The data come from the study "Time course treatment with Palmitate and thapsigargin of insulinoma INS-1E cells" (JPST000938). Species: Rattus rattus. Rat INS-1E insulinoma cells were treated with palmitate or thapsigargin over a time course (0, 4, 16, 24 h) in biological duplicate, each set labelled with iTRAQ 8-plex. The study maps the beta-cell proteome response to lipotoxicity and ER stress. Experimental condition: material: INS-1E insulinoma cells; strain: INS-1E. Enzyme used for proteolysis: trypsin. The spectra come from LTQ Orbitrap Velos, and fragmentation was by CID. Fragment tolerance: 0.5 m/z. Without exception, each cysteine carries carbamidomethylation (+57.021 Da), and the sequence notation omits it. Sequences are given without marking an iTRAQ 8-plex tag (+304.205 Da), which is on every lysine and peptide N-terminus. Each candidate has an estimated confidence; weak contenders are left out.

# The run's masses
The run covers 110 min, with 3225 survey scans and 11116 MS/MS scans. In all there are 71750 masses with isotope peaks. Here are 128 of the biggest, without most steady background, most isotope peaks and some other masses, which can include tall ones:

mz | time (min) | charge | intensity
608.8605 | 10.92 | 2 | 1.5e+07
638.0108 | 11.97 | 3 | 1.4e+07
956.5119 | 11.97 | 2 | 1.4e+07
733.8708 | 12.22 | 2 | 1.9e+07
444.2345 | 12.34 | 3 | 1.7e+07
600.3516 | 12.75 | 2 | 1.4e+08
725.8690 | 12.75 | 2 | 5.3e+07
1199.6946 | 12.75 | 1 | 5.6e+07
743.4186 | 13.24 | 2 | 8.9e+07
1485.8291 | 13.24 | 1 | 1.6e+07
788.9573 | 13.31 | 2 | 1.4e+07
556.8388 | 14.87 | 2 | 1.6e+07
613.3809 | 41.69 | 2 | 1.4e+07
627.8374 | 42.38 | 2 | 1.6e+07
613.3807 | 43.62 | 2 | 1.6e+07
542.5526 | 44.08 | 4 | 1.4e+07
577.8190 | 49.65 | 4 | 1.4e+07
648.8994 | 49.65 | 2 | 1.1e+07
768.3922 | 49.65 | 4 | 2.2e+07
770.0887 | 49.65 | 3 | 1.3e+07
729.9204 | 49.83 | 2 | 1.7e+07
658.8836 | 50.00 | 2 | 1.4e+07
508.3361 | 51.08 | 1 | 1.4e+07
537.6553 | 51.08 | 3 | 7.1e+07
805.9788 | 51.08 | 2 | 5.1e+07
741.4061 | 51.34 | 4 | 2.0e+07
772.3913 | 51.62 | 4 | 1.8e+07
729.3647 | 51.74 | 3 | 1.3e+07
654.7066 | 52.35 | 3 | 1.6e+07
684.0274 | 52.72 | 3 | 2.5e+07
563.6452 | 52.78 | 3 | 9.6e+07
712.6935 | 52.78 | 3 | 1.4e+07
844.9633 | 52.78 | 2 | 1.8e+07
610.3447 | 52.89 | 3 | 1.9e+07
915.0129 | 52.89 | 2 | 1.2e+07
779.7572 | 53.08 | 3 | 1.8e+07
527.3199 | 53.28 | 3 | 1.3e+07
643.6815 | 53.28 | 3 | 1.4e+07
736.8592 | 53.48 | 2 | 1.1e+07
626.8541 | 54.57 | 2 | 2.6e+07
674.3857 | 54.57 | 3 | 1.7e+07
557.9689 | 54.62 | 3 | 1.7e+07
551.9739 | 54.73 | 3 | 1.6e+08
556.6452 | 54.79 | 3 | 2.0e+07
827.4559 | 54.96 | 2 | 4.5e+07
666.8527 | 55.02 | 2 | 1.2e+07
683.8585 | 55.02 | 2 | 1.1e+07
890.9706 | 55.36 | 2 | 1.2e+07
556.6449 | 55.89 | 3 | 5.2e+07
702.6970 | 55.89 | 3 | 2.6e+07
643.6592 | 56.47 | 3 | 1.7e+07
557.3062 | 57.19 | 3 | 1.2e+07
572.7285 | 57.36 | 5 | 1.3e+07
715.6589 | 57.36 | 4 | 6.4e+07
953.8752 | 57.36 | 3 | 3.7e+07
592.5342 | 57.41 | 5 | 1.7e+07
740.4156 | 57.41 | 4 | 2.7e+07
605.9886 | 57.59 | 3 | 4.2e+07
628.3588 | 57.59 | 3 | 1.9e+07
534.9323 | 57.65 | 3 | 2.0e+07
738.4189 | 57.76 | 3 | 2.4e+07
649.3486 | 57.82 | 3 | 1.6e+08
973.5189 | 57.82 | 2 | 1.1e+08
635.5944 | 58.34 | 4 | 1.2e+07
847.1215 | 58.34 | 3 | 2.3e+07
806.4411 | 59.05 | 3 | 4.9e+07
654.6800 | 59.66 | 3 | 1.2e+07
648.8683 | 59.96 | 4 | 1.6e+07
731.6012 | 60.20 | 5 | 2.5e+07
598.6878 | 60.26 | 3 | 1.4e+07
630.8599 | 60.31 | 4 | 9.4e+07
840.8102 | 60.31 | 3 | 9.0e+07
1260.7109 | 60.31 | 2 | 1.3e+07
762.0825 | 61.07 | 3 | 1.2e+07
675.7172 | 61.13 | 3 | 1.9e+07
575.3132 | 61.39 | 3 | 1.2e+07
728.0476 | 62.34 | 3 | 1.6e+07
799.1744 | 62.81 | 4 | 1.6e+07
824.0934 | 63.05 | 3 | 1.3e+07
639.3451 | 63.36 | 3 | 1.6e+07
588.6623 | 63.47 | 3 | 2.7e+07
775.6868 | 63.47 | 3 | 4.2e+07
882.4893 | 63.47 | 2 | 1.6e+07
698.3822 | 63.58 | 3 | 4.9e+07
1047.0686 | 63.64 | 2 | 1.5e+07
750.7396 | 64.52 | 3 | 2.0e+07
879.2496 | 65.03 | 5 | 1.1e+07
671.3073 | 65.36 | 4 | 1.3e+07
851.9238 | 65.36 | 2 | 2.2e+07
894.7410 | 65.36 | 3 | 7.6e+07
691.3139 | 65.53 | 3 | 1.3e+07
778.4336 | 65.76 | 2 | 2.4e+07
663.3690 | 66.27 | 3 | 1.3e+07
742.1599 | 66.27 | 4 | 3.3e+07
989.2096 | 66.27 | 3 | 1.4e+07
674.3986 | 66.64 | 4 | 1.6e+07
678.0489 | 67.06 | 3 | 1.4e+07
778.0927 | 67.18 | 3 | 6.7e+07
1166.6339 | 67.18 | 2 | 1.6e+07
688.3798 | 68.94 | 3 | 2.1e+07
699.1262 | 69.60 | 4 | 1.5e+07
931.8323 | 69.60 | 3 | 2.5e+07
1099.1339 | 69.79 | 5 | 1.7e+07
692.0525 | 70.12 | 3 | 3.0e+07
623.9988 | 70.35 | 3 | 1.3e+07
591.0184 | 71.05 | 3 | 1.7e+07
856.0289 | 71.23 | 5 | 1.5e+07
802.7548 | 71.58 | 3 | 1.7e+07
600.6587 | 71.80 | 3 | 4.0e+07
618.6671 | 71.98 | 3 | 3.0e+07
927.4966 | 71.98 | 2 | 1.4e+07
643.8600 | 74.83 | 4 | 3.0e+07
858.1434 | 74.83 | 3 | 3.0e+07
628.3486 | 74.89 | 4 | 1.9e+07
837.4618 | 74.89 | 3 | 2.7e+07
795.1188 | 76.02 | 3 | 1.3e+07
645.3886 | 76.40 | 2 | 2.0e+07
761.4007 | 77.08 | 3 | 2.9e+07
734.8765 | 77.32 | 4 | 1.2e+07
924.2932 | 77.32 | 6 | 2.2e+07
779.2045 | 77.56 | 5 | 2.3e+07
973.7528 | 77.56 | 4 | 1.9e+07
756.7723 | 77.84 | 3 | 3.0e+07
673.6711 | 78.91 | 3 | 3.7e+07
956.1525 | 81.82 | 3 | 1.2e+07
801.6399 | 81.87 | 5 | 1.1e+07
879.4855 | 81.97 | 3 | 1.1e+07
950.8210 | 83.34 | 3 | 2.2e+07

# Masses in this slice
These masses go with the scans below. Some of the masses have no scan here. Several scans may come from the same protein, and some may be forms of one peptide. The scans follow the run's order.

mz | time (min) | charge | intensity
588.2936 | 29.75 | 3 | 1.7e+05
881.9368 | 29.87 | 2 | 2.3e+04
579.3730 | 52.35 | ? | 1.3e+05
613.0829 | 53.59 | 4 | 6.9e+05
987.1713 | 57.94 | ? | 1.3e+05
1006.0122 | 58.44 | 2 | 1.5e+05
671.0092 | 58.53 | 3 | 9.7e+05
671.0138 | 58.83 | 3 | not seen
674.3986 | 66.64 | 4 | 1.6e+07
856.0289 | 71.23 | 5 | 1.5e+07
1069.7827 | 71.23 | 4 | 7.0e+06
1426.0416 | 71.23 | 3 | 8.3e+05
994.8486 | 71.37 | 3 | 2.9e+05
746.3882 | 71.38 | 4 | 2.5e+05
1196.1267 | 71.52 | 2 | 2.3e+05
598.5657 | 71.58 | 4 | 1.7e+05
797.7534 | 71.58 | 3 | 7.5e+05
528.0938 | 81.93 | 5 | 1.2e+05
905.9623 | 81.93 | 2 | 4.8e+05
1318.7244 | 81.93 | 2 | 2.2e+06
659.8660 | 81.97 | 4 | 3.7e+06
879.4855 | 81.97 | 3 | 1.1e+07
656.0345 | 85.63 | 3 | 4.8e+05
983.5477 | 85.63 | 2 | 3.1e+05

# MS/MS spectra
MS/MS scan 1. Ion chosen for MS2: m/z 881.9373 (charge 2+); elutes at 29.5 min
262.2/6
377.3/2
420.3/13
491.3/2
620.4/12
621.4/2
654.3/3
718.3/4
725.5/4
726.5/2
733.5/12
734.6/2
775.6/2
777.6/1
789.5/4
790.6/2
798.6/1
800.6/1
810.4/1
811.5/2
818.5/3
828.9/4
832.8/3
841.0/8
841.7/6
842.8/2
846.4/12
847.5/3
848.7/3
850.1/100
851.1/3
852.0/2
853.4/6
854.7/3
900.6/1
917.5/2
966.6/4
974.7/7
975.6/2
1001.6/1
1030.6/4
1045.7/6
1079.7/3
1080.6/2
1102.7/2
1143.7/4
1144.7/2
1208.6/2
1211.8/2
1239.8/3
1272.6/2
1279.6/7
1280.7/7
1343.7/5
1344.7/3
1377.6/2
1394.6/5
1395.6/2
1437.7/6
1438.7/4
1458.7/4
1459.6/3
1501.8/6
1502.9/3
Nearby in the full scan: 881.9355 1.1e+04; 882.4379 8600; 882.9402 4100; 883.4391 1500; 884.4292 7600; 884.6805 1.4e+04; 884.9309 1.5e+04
Best hit: DAELIQAGHM[+15.9949]DSR
Probability: 99%
Competing matches: nothing close
Assignments: b1 at 420.3, b5 at 846.4, b3 at 620.4, b4 at 733.5, b6 at 974.7, y2 at 262.2, b7 at 1045.7, b11 at 1501.8, y12 at 1343.7, y10 at 1143.7, y7 at 789.5, y9 at 1030.6, y6 at 718.3, b5 13C at 847.5, y12 13C at 1344.7, a5 at 818.5, b11 13C at 1502.9, b9 at 1239.8, b8 at 1102.7, b2 at 491.3, y8 at 917.5, b4 13C at 734.6, y11 at 1272.6, y7 13C at 790.6, y10 13C at 1144.7, y3 at 377.3, b3 13C at 621.4, b6 13C at 975.6

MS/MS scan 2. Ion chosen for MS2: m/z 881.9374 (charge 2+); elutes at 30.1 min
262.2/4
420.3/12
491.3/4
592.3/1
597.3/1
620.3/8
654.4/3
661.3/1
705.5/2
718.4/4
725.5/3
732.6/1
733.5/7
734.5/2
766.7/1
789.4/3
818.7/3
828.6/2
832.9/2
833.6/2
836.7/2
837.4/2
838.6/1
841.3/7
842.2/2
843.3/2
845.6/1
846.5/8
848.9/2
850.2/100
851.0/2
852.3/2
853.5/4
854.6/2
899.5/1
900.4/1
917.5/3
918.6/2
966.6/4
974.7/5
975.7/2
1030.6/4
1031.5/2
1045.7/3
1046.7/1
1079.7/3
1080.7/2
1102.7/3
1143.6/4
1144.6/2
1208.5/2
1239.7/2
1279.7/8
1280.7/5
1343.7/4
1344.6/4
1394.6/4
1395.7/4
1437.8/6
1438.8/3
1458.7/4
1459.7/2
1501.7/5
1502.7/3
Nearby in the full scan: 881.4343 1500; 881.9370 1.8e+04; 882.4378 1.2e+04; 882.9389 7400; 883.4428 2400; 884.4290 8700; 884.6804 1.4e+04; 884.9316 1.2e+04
The same precursor as scan 1. The peaks in common include that scan's b11, y2, y6, y7, y8, y9, y10 and y12.
Best hit: DAELIQAGHM[+15.9949]DSR
Probability: 99%
Competing matches: nothing close
Assignments: b1 at 420.3, b3 at 620.3, b5 at 846.5, b4 at 733.5, b11 at 1501.7, b6 at 974.7, y6 at 718.4, y9 at 1030.6, y2 at 262.2, y12 at 1343.7, y12 13C at 1344.6, b2 at 491.3, y10 at 1143.6, b7 at 1045.7, b11 13C at 1502.7, y8 at 917.5, b8 at 1102.7, a5 at 818.7, y7 at 789.4, b5-H2O at 828.6, b4 13C at 734.5, y9 13C at 1031.5, y10 13C at 1144.6, b9 at 1239.7, y8 13C at 918.6, b6 13C at 975.7, y5 at 661.3, a3 at 592.3, b7 13C at 1046.7

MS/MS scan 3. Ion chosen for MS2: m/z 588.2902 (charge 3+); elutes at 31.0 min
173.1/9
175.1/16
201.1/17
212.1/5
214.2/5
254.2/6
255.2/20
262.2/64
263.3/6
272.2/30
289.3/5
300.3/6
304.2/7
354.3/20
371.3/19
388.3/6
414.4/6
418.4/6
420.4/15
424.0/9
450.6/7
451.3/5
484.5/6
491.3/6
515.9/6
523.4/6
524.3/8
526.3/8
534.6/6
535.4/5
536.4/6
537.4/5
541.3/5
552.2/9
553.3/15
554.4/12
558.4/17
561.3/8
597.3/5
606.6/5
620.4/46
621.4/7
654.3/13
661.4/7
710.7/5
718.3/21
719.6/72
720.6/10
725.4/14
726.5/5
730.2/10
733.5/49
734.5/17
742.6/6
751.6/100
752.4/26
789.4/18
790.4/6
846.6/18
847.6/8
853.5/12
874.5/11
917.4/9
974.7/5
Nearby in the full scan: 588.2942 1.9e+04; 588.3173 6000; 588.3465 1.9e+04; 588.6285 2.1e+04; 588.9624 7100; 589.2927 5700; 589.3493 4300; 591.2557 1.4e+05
The same neutral mass as scan 1, at another charge. The peaks in common include that scan's b2, b4, b5, b6, y2, y6, y7 and y8.
Best hit: DAELIQAGHM[+15.9949]DSR
Probability: 90%
Competing matches: nothing close
Assignments: b11++ at 751.6, y2 at 262.2, b4 at 733.5, b3 or b9++ at 620.4, y6 at 718.3, b5 at 846.6, y7 at 789.4, b4 13C at 734.5, y1 at 175.1, b1 at 420.4, b8++ at 552.2, b5++ at 424.0, y8 at 917.4, y4 at 524.3, b5 13C at 847.6, y5 at 661.4, b2 at 491.3, b7++ at 523.4, y7 13C at 790.4, y9++ at 515.9, b6 at 974.7

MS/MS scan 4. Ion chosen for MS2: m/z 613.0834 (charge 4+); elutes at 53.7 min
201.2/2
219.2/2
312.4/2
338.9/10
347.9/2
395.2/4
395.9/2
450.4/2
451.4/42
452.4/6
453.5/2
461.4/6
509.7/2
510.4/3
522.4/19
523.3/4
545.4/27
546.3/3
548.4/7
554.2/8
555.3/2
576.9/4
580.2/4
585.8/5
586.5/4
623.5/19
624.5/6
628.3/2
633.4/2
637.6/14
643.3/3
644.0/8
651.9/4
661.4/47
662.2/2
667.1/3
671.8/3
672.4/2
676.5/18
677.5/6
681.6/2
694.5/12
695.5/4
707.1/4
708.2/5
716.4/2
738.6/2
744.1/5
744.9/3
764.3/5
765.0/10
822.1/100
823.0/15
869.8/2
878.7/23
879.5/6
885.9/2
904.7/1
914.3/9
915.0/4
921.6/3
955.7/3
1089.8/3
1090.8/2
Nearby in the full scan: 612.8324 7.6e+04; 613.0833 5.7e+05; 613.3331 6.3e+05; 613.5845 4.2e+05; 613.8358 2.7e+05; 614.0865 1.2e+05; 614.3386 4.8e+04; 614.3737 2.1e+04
Best hit: RSEPFPAPPEDDIATAK
Probability: 99%
Competing matches: nothing close
Assignments: b12++ at 822.1, y1 at 451.4, b7++ at 545.4, b13++ at 878.7, y3 at 623.5, y2 at 522.4, y4-H2O at 676.5, y4 at 694.5, y12++ at 765.0, b14++ at 914.3, b2 at 548.4, y1 13C at 452.4, y3 13C at 624.5, y2 13C at 523.3, b10++ at 707.1, y4 13C at 695.5, b5 at 921.6, b7 at 1089.8, y11++ at 716.4, b7 13C at 1090.8

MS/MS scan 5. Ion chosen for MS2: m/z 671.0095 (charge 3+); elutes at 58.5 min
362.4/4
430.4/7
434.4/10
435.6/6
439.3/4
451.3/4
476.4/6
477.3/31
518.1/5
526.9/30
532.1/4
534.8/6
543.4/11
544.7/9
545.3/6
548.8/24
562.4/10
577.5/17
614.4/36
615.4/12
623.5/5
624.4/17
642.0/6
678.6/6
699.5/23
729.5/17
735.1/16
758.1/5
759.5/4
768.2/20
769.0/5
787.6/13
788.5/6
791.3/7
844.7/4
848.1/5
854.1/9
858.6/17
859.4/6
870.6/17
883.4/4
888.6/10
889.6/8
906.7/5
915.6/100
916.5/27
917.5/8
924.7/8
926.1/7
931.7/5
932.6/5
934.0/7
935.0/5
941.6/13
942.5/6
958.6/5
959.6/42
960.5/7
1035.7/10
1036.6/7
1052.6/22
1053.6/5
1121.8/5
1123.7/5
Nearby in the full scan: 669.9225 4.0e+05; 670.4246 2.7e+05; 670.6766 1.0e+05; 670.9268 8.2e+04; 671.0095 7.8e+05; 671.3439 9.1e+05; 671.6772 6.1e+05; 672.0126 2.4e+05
Best hit: GDFYTAHGEDALLAAR
Probability: 99%
Competing matches: nothing close
Assignments: y9 at 915.6, b6 at 959.6, y6 at 614.4, b2 at 477.3, y10++ at 526.9, y9 13C at 916.5, b7++ at 548.8, b10++ at 699.5, y10 at 1052.6, y14++ at 768.2, b5-H2O at 870.6, y8 at 858.6, b3 at 624.4, y7 at 729.5, b8++ at 577.5, b11++ at 735.1, b6-H2O at 941.6, b4 at 787.6, y6 13C at 615.4, y5 at 543.4, y11++ at 562.4, b5 at 888.6, b6 13C at 960.5, y4 at 430.4, b6-H2O 13C at 942.5, b9++ at 642.0, b4 13C at 788.5, y8 13C at 859.4, y10 13C at 1053.6, b13++ at 848.1, y11 at 1123.7, b1 at 362.4

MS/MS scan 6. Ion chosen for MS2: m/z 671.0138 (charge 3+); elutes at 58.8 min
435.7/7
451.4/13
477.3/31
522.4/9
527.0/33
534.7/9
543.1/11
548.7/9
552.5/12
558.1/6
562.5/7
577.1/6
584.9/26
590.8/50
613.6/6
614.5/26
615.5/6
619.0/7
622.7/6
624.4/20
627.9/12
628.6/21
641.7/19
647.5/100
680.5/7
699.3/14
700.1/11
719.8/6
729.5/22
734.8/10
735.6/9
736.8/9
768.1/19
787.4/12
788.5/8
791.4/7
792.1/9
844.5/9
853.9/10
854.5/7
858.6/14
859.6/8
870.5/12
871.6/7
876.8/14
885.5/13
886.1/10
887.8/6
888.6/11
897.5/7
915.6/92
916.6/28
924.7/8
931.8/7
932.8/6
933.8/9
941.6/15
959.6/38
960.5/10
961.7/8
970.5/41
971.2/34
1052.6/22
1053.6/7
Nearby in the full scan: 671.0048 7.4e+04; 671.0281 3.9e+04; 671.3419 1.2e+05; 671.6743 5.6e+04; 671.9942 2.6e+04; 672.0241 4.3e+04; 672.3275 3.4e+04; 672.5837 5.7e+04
Same precursor as scan 5 and at about the same time. Recurring here: that scan's y6, y7, y8, y9, y10, y10++, y11++ and y14++.
Best hit: GDFYTAHGEDALLAAR
Probability: 90%
Competing matches: nothing close
Assignments: y9 at 915.6, b6 at 959.6, y10++ at 527.0, b2 at 477.3, y9 13C at 916.6, y6 at 614.5, y7 at 729.5, y10 at 1052.6, b3 at 624.4, y14++ at 768.1, y8 at 858.6, b10++ at 699.3, b4 at 787.4, b5-H2O at 870.5, b5 at 888.6, b6 13C at 960.5, b11++ at 734.8, y8 13C at 859.6, b4 13C at 788.5, b12++ at 791.4, y10 13C at 1053.6, y11++ at 562.5, b5-H2O 13C at 871.6, y6 13C at 615.5

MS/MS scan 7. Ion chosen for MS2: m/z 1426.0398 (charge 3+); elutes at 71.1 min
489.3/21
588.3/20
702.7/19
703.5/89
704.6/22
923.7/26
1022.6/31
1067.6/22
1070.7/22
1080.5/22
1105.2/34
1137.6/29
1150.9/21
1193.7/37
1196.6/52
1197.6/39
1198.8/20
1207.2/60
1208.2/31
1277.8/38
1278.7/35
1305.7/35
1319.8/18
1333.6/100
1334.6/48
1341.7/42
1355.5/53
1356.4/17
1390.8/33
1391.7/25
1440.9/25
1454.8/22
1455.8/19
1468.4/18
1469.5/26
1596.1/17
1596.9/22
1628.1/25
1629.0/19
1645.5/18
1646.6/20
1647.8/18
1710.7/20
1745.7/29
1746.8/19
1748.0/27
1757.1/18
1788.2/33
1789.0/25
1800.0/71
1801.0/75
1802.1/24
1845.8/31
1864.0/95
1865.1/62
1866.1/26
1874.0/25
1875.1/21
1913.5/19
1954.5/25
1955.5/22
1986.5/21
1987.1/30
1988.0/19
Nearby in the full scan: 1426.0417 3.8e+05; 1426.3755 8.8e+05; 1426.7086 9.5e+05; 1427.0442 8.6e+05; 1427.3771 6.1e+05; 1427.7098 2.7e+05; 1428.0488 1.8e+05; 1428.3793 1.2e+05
Best hit: AIVDCGFEHPSEVQHECIPQAILGM[+15.9949]DVLCQAK
Probability: 99%
Competing matches: nothing close
Assignments: b9 at 1333.6, y14 at 1864.0, b4 at 703.5, y14 13C at 1865.1, b18++ at 1207.2, b21++ at 1355.5, b8 at 1196.6, b9 13C at 1334.6, y9 at 1341.7, b8 13C at 1197.6, a9 at 1305.7, y6 at 1022.6, y7 at 1137.6, b13 at 1745.7, y5 or y14-H2O++ at 923.7, b14 at 1874.0, b26++ at 1628.1, y10 at 1454.8, b16++ or y25+++ at 1070.7, b7 at 1067.6, b4 13C at 704.6, b2 at 489.3, b14 13C at 1875.1, b3 at 588.3, y10 13C at 1455.8, b13 13C at 1746.8, b31++ at 1913.5, b20++ at 1319.8, b23++ at 1468.4

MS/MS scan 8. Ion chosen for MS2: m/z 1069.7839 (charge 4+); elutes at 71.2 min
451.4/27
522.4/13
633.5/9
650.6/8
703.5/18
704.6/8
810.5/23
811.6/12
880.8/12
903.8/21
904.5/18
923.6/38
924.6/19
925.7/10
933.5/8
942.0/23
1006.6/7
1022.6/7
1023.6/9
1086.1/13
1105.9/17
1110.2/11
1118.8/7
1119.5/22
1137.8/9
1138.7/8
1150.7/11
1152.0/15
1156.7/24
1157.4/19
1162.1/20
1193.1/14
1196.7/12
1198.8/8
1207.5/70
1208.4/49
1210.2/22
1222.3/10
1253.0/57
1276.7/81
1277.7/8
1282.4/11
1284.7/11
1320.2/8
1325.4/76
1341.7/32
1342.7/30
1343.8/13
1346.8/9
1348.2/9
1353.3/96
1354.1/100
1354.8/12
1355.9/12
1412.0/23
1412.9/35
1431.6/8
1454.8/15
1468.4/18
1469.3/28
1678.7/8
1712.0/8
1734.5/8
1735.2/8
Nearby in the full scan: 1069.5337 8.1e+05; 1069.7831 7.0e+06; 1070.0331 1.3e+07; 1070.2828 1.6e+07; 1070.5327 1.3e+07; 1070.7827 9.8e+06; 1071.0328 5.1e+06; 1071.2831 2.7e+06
The same neutral mass as scan 7, at another charge and at about the same time. The peaks in common include scan 7's b4, b8, b18++, b23++, y6, y7, y9 and y10.
Best hit: AIVDCGFEHPSEVQHECIPQAILGM[+15.9949]DVLCQAK
Probability: 98%
Competing matches: nothing close
Assignments: b18++ at 1207.5, y5 at 923.6, b10-H2O at 1412.9, y9 at 1341.7, y9 13C at 1342.7, y1 at 451.4, b22++ at 1412.0, y4 at 810.5, y5 13C at 924.6, b23++ at 1468.4, b4 at 703.5, y10 at 1454.8, y2 at 522.4, b8 at 1196.7, y4 13C at 811.6, b17++ at 1150.7, y8 at 1284.7, y3-NH3 at 633.5, y7 at 1137.8, y3 at 650.6, y26++ at 1678.7, b4 13C at 704.6, y6 at 1022.6, b27+++ at 1118.8

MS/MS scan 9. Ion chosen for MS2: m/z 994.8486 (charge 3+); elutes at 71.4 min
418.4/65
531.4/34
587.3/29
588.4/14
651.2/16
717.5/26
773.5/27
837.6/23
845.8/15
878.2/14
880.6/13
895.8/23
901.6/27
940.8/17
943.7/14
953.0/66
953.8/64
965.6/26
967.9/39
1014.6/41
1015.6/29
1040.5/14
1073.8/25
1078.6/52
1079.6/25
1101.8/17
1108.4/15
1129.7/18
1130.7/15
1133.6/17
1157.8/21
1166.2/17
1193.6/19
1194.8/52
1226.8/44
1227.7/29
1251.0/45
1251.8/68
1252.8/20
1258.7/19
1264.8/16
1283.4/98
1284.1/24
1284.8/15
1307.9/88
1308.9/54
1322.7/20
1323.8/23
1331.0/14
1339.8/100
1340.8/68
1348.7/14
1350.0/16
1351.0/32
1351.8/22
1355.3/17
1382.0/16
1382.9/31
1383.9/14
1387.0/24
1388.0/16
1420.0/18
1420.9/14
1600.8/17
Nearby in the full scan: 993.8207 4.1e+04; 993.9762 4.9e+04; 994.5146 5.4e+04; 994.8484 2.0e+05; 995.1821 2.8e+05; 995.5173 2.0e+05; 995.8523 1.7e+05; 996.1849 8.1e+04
Best hit: ILGEYCSTKEDIQSVM[+15.9949]TEVR
Probability: 99%
Competing matches: nothing close
Assignments: y19++ at 1283.4, b11++ at 953.0, b1 at 418.4, y9 at 1078.6, y18++ at 1226.8, b2 at 531.4, b4 at 717.5, y8 at 965.6, y9 13C at 1079.6, b13++ at 1073.8, b10++ at 895.8, y7 at 837.6, b15-H2O++ at 1157.8, y11 at 1322.7, y10 at 1193.6, b18++ at 1355.3, y16++ at 1133.6, y5 at 651.2, b14-H2O++ at 1108.4, y12++ at 878.2, b6 at 1040.5, b5 at 880.6

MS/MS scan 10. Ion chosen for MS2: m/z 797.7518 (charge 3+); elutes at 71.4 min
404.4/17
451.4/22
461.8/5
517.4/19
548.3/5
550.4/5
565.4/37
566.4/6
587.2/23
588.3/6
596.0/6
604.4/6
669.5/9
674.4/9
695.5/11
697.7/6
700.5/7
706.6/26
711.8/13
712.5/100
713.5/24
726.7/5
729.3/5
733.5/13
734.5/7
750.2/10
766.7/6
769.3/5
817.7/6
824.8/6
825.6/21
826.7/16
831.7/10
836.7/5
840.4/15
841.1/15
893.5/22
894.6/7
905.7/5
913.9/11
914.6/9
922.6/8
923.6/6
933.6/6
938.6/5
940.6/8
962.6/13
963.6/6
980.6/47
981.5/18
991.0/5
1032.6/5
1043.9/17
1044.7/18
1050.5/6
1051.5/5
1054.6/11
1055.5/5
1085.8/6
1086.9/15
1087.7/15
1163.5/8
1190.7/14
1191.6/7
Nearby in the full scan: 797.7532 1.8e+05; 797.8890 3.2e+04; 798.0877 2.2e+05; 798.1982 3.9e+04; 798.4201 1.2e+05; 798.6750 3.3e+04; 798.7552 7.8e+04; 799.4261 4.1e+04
Best hit: VLSECSPLM[+15.9949]NDIFNK
Probability: 99%
Competing matches: nothing close
Assignments: y3 at 712.5, b6 at 980.6, y2 at 565.4, y9++ at 706.6, y3 13C at 713.5, y1 at 451.4, b5 at 893.5, y4 at 825.6, b2 at 517.4, b6 13C at 981.5, b1 at 404.4, b12++ at 840.4, b8 at 1190.7, b4 at 733.5, y6 at 1054.6, y3-NH3 at 695.5, y10++ at 750.2, b9++ at 669.5, y5-H2O at 922.6, y5 at 940.6, b4 13C at 734.5, b8 13C at 1191.6, y2 13C at 566.4, b3 at 604.4, b8++ at 596.0, y6 13C at 1055.5, y2-NH3 at 548.3

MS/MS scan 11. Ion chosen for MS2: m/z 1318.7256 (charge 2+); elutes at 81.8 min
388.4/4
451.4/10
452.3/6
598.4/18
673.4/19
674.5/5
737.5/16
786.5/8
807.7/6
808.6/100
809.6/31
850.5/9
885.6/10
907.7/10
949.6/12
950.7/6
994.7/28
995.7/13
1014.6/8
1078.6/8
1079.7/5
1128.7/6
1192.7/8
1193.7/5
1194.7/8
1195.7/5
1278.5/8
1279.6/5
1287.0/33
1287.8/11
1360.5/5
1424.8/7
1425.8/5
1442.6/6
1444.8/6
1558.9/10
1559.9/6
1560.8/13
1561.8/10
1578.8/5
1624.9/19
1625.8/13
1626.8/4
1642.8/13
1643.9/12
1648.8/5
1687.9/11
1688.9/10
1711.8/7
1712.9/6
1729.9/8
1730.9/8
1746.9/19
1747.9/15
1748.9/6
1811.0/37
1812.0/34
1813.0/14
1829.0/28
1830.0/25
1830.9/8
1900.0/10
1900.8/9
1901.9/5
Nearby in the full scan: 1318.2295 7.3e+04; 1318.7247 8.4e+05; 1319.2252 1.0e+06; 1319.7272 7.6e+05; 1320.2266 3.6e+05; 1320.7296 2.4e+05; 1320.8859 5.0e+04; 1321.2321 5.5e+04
Best hit: M[+15.9949]VADLVENSYSISVPIFK
Probability: 99%
Competing matches: nothing close
Assignments: y4 at 808.6, b14-H2O at 1811.0, b14-H2O 13C at 1812.0, y4 13C at 809.6, y6 at 994.7, b14 at 1829.0, b14 13C at 1830.0, b12-H2O at 1624.9, y2 at 598.4, b4 at 737.5, b12 at 1642.8, y6 13C at 995.7, b6 at 949.6, b12 13C at 1643.9, y12 at 1687.9, y11 at 1558.9, y12 13C at 1688.9, y1 at 451.4, y14 at 1900.0, y5 at 907.7, y14 13C at 1900.8, b5 at 850.5, y8 at 1194.7, b13 at 1729.9, b8 at 1192.7, b7 at 1078.6, b13 13C at 1730.9, b13-H2O at 1711.8, b10-H2O at 1424.8, y11 13C at 1559.9, b10 at 1442.6, y10 at 1444.8, y8 13C at 1195.7, b8 13C at 1193.7, b7 13C at 1079.7

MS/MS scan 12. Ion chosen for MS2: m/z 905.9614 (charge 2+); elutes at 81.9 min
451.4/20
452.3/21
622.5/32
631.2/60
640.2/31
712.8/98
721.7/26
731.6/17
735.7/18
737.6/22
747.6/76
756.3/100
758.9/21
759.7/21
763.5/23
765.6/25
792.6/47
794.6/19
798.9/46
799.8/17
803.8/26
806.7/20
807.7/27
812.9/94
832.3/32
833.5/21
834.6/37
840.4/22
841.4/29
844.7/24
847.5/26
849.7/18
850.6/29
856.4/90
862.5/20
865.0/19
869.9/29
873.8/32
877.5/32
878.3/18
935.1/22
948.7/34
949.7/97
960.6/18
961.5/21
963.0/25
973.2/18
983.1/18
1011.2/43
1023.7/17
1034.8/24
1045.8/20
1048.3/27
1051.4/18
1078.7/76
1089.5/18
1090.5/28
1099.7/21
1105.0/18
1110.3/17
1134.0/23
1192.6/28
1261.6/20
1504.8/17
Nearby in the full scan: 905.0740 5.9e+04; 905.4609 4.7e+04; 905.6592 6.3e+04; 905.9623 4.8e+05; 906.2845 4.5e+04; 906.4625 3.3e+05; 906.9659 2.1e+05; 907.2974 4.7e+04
Best hit: unknown

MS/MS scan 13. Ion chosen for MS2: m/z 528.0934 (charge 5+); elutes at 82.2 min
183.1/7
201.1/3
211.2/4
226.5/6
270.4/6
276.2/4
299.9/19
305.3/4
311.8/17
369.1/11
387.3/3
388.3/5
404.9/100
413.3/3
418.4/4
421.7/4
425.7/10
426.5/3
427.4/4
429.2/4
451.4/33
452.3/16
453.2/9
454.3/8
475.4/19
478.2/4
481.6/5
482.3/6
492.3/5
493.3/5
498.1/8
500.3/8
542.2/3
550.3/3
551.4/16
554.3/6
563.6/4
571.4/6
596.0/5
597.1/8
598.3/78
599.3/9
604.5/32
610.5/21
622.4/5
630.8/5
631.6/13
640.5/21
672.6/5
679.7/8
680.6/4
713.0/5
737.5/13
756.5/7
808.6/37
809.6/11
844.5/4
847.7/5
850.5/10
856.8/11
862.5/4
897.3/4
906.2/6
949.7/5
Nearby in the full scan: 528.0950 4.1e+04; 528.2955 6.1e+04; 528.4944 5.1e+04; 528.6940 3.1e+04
The same neutral mass as scan 11, in a different charge state and at about the same time. The peaks in common include scan 11's b4, b5, b6, y1 and y4.
Best hit: M[+15.9949]VADLVENSYSISVPIFK
Probability: 99%
Competing matches: nothing close
Assignments: y4++ at 404.9, y2 or y8++ at 598.3, y4 at 808.6, y1 at 451.4, b3-H2O at 604.5, b9++ at 640.5, b6++ at 475.4, y2++ at 299.9, b3++ at 311.8, b2 at 551.4, b9-H2O++ at 631.6, b4 at 737.5, y4 13C at 809.6, b5 at 850.5, y6++ at 498.1, b3 at 622.4, b6 at 949.7, y12++ at 844.5

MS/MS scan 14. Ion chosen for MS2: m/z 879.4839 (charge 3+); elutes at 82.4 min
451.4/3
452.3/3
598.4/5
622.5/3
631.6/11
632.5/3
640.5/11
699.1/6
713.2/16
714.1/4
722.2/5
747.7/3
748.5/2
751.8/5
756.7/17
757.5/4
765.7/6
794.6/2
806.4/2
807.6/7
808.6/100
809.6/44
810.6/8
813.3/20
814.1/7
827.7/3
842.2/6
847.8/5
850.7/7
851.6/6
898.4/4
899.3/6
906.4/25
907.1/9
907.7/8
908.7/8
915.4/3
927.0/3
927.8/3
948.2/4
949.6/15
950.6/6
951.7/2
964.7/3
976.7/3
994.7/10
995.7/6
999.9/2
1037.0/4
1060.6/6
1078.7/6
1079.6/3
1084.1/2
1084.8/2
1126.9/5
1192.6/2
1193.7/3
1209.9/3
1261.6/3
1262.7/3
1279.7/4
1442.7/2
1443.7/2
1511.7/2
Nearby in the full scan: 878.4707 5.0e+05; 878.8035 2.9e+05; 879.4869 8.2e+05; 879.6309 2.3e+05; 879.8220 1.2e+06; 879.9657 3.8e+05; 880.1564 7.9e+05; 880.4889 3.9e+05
Same neutral mass as scan 13, in a different charge state and at about the same time. Shared peaks include scan 13's b3, b5, b6, b9++, y1 and y4.
Best hit: M[+15.9949]VADLVENSYSISVPIFK
Probability: 99%
Competing matches: nothing close
Assignments: y4 at 808.6, y4 13C at 809.6, b14-H2O++ at 906.4, b12-H2O++ at 813.3, b11-H2O++ at 756.7, b10-H2O++ at 713.2, b6 at 949.6, b9++ at 640.5, b9-H2O++ at 631.6, y6 at 994.7, y5 at 907.7, b5 at 850.7, b7 at 1078.7, y6 13C at 995.7, y2 at 598.4, b9 at 1279.7, b7 13C at 1079.6, y1 at 451.4, b3 at 622.5, y6-H2O at 976.7, b10 at 1442.7, b8 at 1192.6, b10 13C at 1443.7

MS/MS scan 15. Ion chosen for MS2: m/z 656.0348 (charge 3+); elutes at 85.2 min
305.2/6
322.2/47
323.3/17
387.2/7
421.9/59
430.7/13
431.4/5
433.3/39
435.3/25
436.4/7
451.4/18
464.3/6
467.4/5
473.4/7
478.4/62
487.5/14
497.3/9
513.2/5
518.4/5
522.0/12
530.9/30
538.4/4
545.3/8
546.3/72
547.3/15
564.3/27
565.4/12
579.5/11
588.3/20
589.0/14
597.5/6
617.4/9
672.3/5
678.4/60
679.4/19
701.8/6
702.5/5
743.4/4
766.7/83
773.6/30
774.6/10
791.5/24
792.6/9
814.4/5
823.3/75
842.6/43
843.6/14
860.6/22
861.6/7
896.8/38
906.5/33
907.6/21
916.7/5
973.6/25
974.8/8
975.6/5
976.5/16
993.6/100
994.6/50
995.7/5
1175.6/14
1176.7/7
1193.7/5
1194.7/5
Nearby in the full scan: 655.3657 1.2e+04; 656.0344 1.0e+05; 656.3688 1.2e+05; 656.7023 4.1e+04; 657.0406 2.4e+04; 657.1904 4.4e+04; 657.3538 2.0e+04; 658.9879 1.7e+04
Best hit: QIVQSISDLNEIFR
Probability: 99%
Competing matches: nothing close
Assignments: y8 at 993.6, b11++ at 766.7, b12++ at 823.3, b2 at 546.3, y5 at 678.4, y8 13C at 994.6, y2 at 322.2, b5-H2O at 842.6, b1 at 433.3, b13++ at 896.8, y7 at 906.5, b7++ at 530.9, b4 at 773.6, y4 at 564.3, y3 at 435.3, b6 at 973.6, y6 at 791.5, b5 at 860.6, y7 13C at 907.6, b8++ or y10-H2O++ at 588.3, y5 13C at 679.4, y8-NH3 at 976.5, b8 or y10-H2O at 1175.6, b6++ at 487.5, b7-H2O++ at 522.0, y4 13C at 565.4, b8-H2O++ at 579.5, b4 13C at 774.6, y8++ at 497.3, y6 13C at 792.6, a3 at 617.4, b6 13C at 974.8, y3 13C at 436.4, b5 13C at 861.6, y2-NH3 at 305.2, y10++ at 597.5, y10 at 1193.7, a2 at 518.4

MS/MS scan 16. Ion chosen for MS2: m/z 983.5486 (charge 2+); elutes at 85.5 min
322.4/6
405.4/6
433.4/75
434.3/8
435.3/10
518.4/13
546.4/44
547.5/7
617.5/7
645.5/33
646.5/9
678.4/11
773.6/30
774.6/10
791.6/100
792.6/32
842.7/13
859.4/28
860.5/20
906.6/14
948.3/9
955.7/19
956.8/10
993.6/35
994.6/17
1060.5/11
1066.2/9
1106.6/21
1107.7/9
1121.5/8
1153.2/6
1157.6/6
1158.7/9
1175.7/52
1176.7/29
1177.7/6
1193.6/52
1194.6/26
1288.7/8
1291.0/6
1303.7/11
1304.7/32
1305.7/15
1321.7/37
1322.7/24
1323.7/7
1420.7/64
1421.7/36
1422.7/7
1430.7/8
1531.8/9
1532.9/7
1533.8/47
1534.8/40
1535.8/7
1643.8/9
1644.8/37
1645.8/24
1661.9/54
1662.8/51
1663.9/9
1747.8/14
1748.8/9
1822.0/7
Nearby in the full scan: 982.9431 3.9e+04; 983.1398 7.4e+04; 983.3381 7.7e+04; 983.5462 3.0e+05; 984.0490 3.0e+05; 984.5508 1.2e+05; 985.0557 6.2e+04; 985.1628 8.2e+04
Same neutral mass as scan 15, in a different charge state and at about the same time. The peaks in common include scan 15's b5, y2, y3, y5, y6, y7, y8 and y10.
Best hit: QIVQSISDLNEIFR
Probability: 99%
Competing matches: nothing close
Assignments: y6 at 791.6, b1 at 433.4, y12 at 1420.7, y10 at 1193.6, b8 at 1175.7, y13 at 1533.8, b2 at 546.4, y13 13C at 1534.8, b12 at 1644.8, y11 at 1321.7, y12 13C at 1421.7, y8 at 993.6, b3 at 645.5, y11-NH3 at 1304.7, y6 13C at 792.6, b4 at 773.6, b8 13C at 1176.7, y10 13C at 1194.6, y11 13C at 1322.7, b12 13C at 1645.8, y9 at 1106.6, b5 at 860.5, b6-H2O at 955.7, y8 13C at 994.6, y11-NH3 13C at 1305.7, y7 at 906.6, b5-H2O at 842.7, a2 at 518.4, y11-H2O at 1303.7, b7 at 1060.5, y5 at 678.4, b4 13C at 774.6, b6-H2O 13C at 956.8, y3 at 435.3, b11 at 1531.8, b8-NH3 at 1158.7, b3 13C at 646.5, y9 13C at 1107.7, b1 13C at 434.3, b9 at 1288.7, b2 13C at 547.5, b11 13C at 1532.9, a3 at 617.5, y2 at 322.4, b8-H2O at 1157.6, a1 at 405.4

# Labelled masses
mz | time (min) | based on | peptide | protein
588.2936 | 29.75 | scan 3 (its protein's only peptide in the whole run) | DAELIQAGHM[+15.9949]DSR | Brd8 (rests on one peptide)
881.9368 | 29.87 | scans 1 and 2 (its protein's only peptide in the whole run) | DAELIQAGHM[+15.9949]DSR | Brd8 (rests on one peptide)
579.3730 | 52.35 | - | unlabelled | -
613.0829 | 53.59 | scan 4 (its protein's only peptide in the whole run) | RSEPFPAPPEDDIATAK | Katnb1 (rests on one peptide)
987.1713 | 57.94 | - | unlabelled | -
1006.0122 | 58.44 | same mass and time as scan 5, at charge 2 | GDFYTAHGEDALLAAR | Msh2
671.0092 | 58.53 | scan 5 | GDFYTAHGEDALLAAR | Msh2
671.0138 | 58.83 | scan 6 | GDFYTAHGEDALLAAR | Msh2
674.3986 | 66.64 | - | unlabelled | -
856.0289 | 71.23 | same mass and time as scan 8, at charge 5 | AIVDCGFEHPSEVQHECIPQAILGM[+15.9949]DVLCQAK | Ddx39b (or a close relative)
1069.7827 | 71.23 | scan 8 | AIVDCGFEHPSEVQHECIPQAILGM[+15.9949]DVLCQAK | Ddx39b (or a close relative)
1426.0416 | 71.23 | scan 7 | AIVDCGFEHPSEVQHECIPQAILGM[+15.9949]DVLCQAK | Ddx39b (or a close relative)
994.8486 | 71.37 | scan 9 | ILGEYCSTKEDIQSVM[+15.9949]TEVR | Copb1
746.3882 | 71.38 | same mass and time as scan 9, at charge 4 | ILGEYCSTKEDIQSVM[+15.9949]TEVR | Copb1
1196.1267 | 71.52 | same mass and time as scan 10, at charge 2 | VLSECSPLM[+15.9949]NDIFNK | Copb1
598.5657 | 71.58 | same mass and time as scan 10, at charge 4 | VLSECSPLM[+15.9949]NDIFNK | Copb1
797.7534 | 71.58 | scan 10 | VLSECSPLM[+15.9949]NDIFNK | Copb1
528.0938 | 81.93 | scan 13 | M[+15.9949]VADLVENSYSISVPIFK | Hdlbp
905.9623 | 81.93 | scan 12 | unlabelled | -
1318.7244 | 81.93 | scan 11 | M[+15.9949]VADLVENSYSISVPIFK | Hdlbp
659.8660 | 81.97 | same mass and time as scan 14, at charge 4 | M[+15.9949]VADLVENSYSISVPIFK | Hdlbp
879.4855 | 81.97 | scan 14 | M[+15.9949]VADLVENSYSISVPIFK | Hdlbp
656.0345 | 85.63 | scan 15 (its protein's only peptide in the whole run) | QIVQSISDLNEIFR | Stx16 (rests on one peptide)
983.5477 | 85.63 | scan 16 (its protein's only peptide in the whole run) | QIVQSISDLNEIFR | Stx16 (rests on one peptide)

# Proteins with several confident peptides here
- Scans 9 and 10: 2 peptides of Coatomer subunit beta (Copb1, P23514, Rattus norvegicus). These scans cover residues 461-480 and 619-633 of its 953 residues.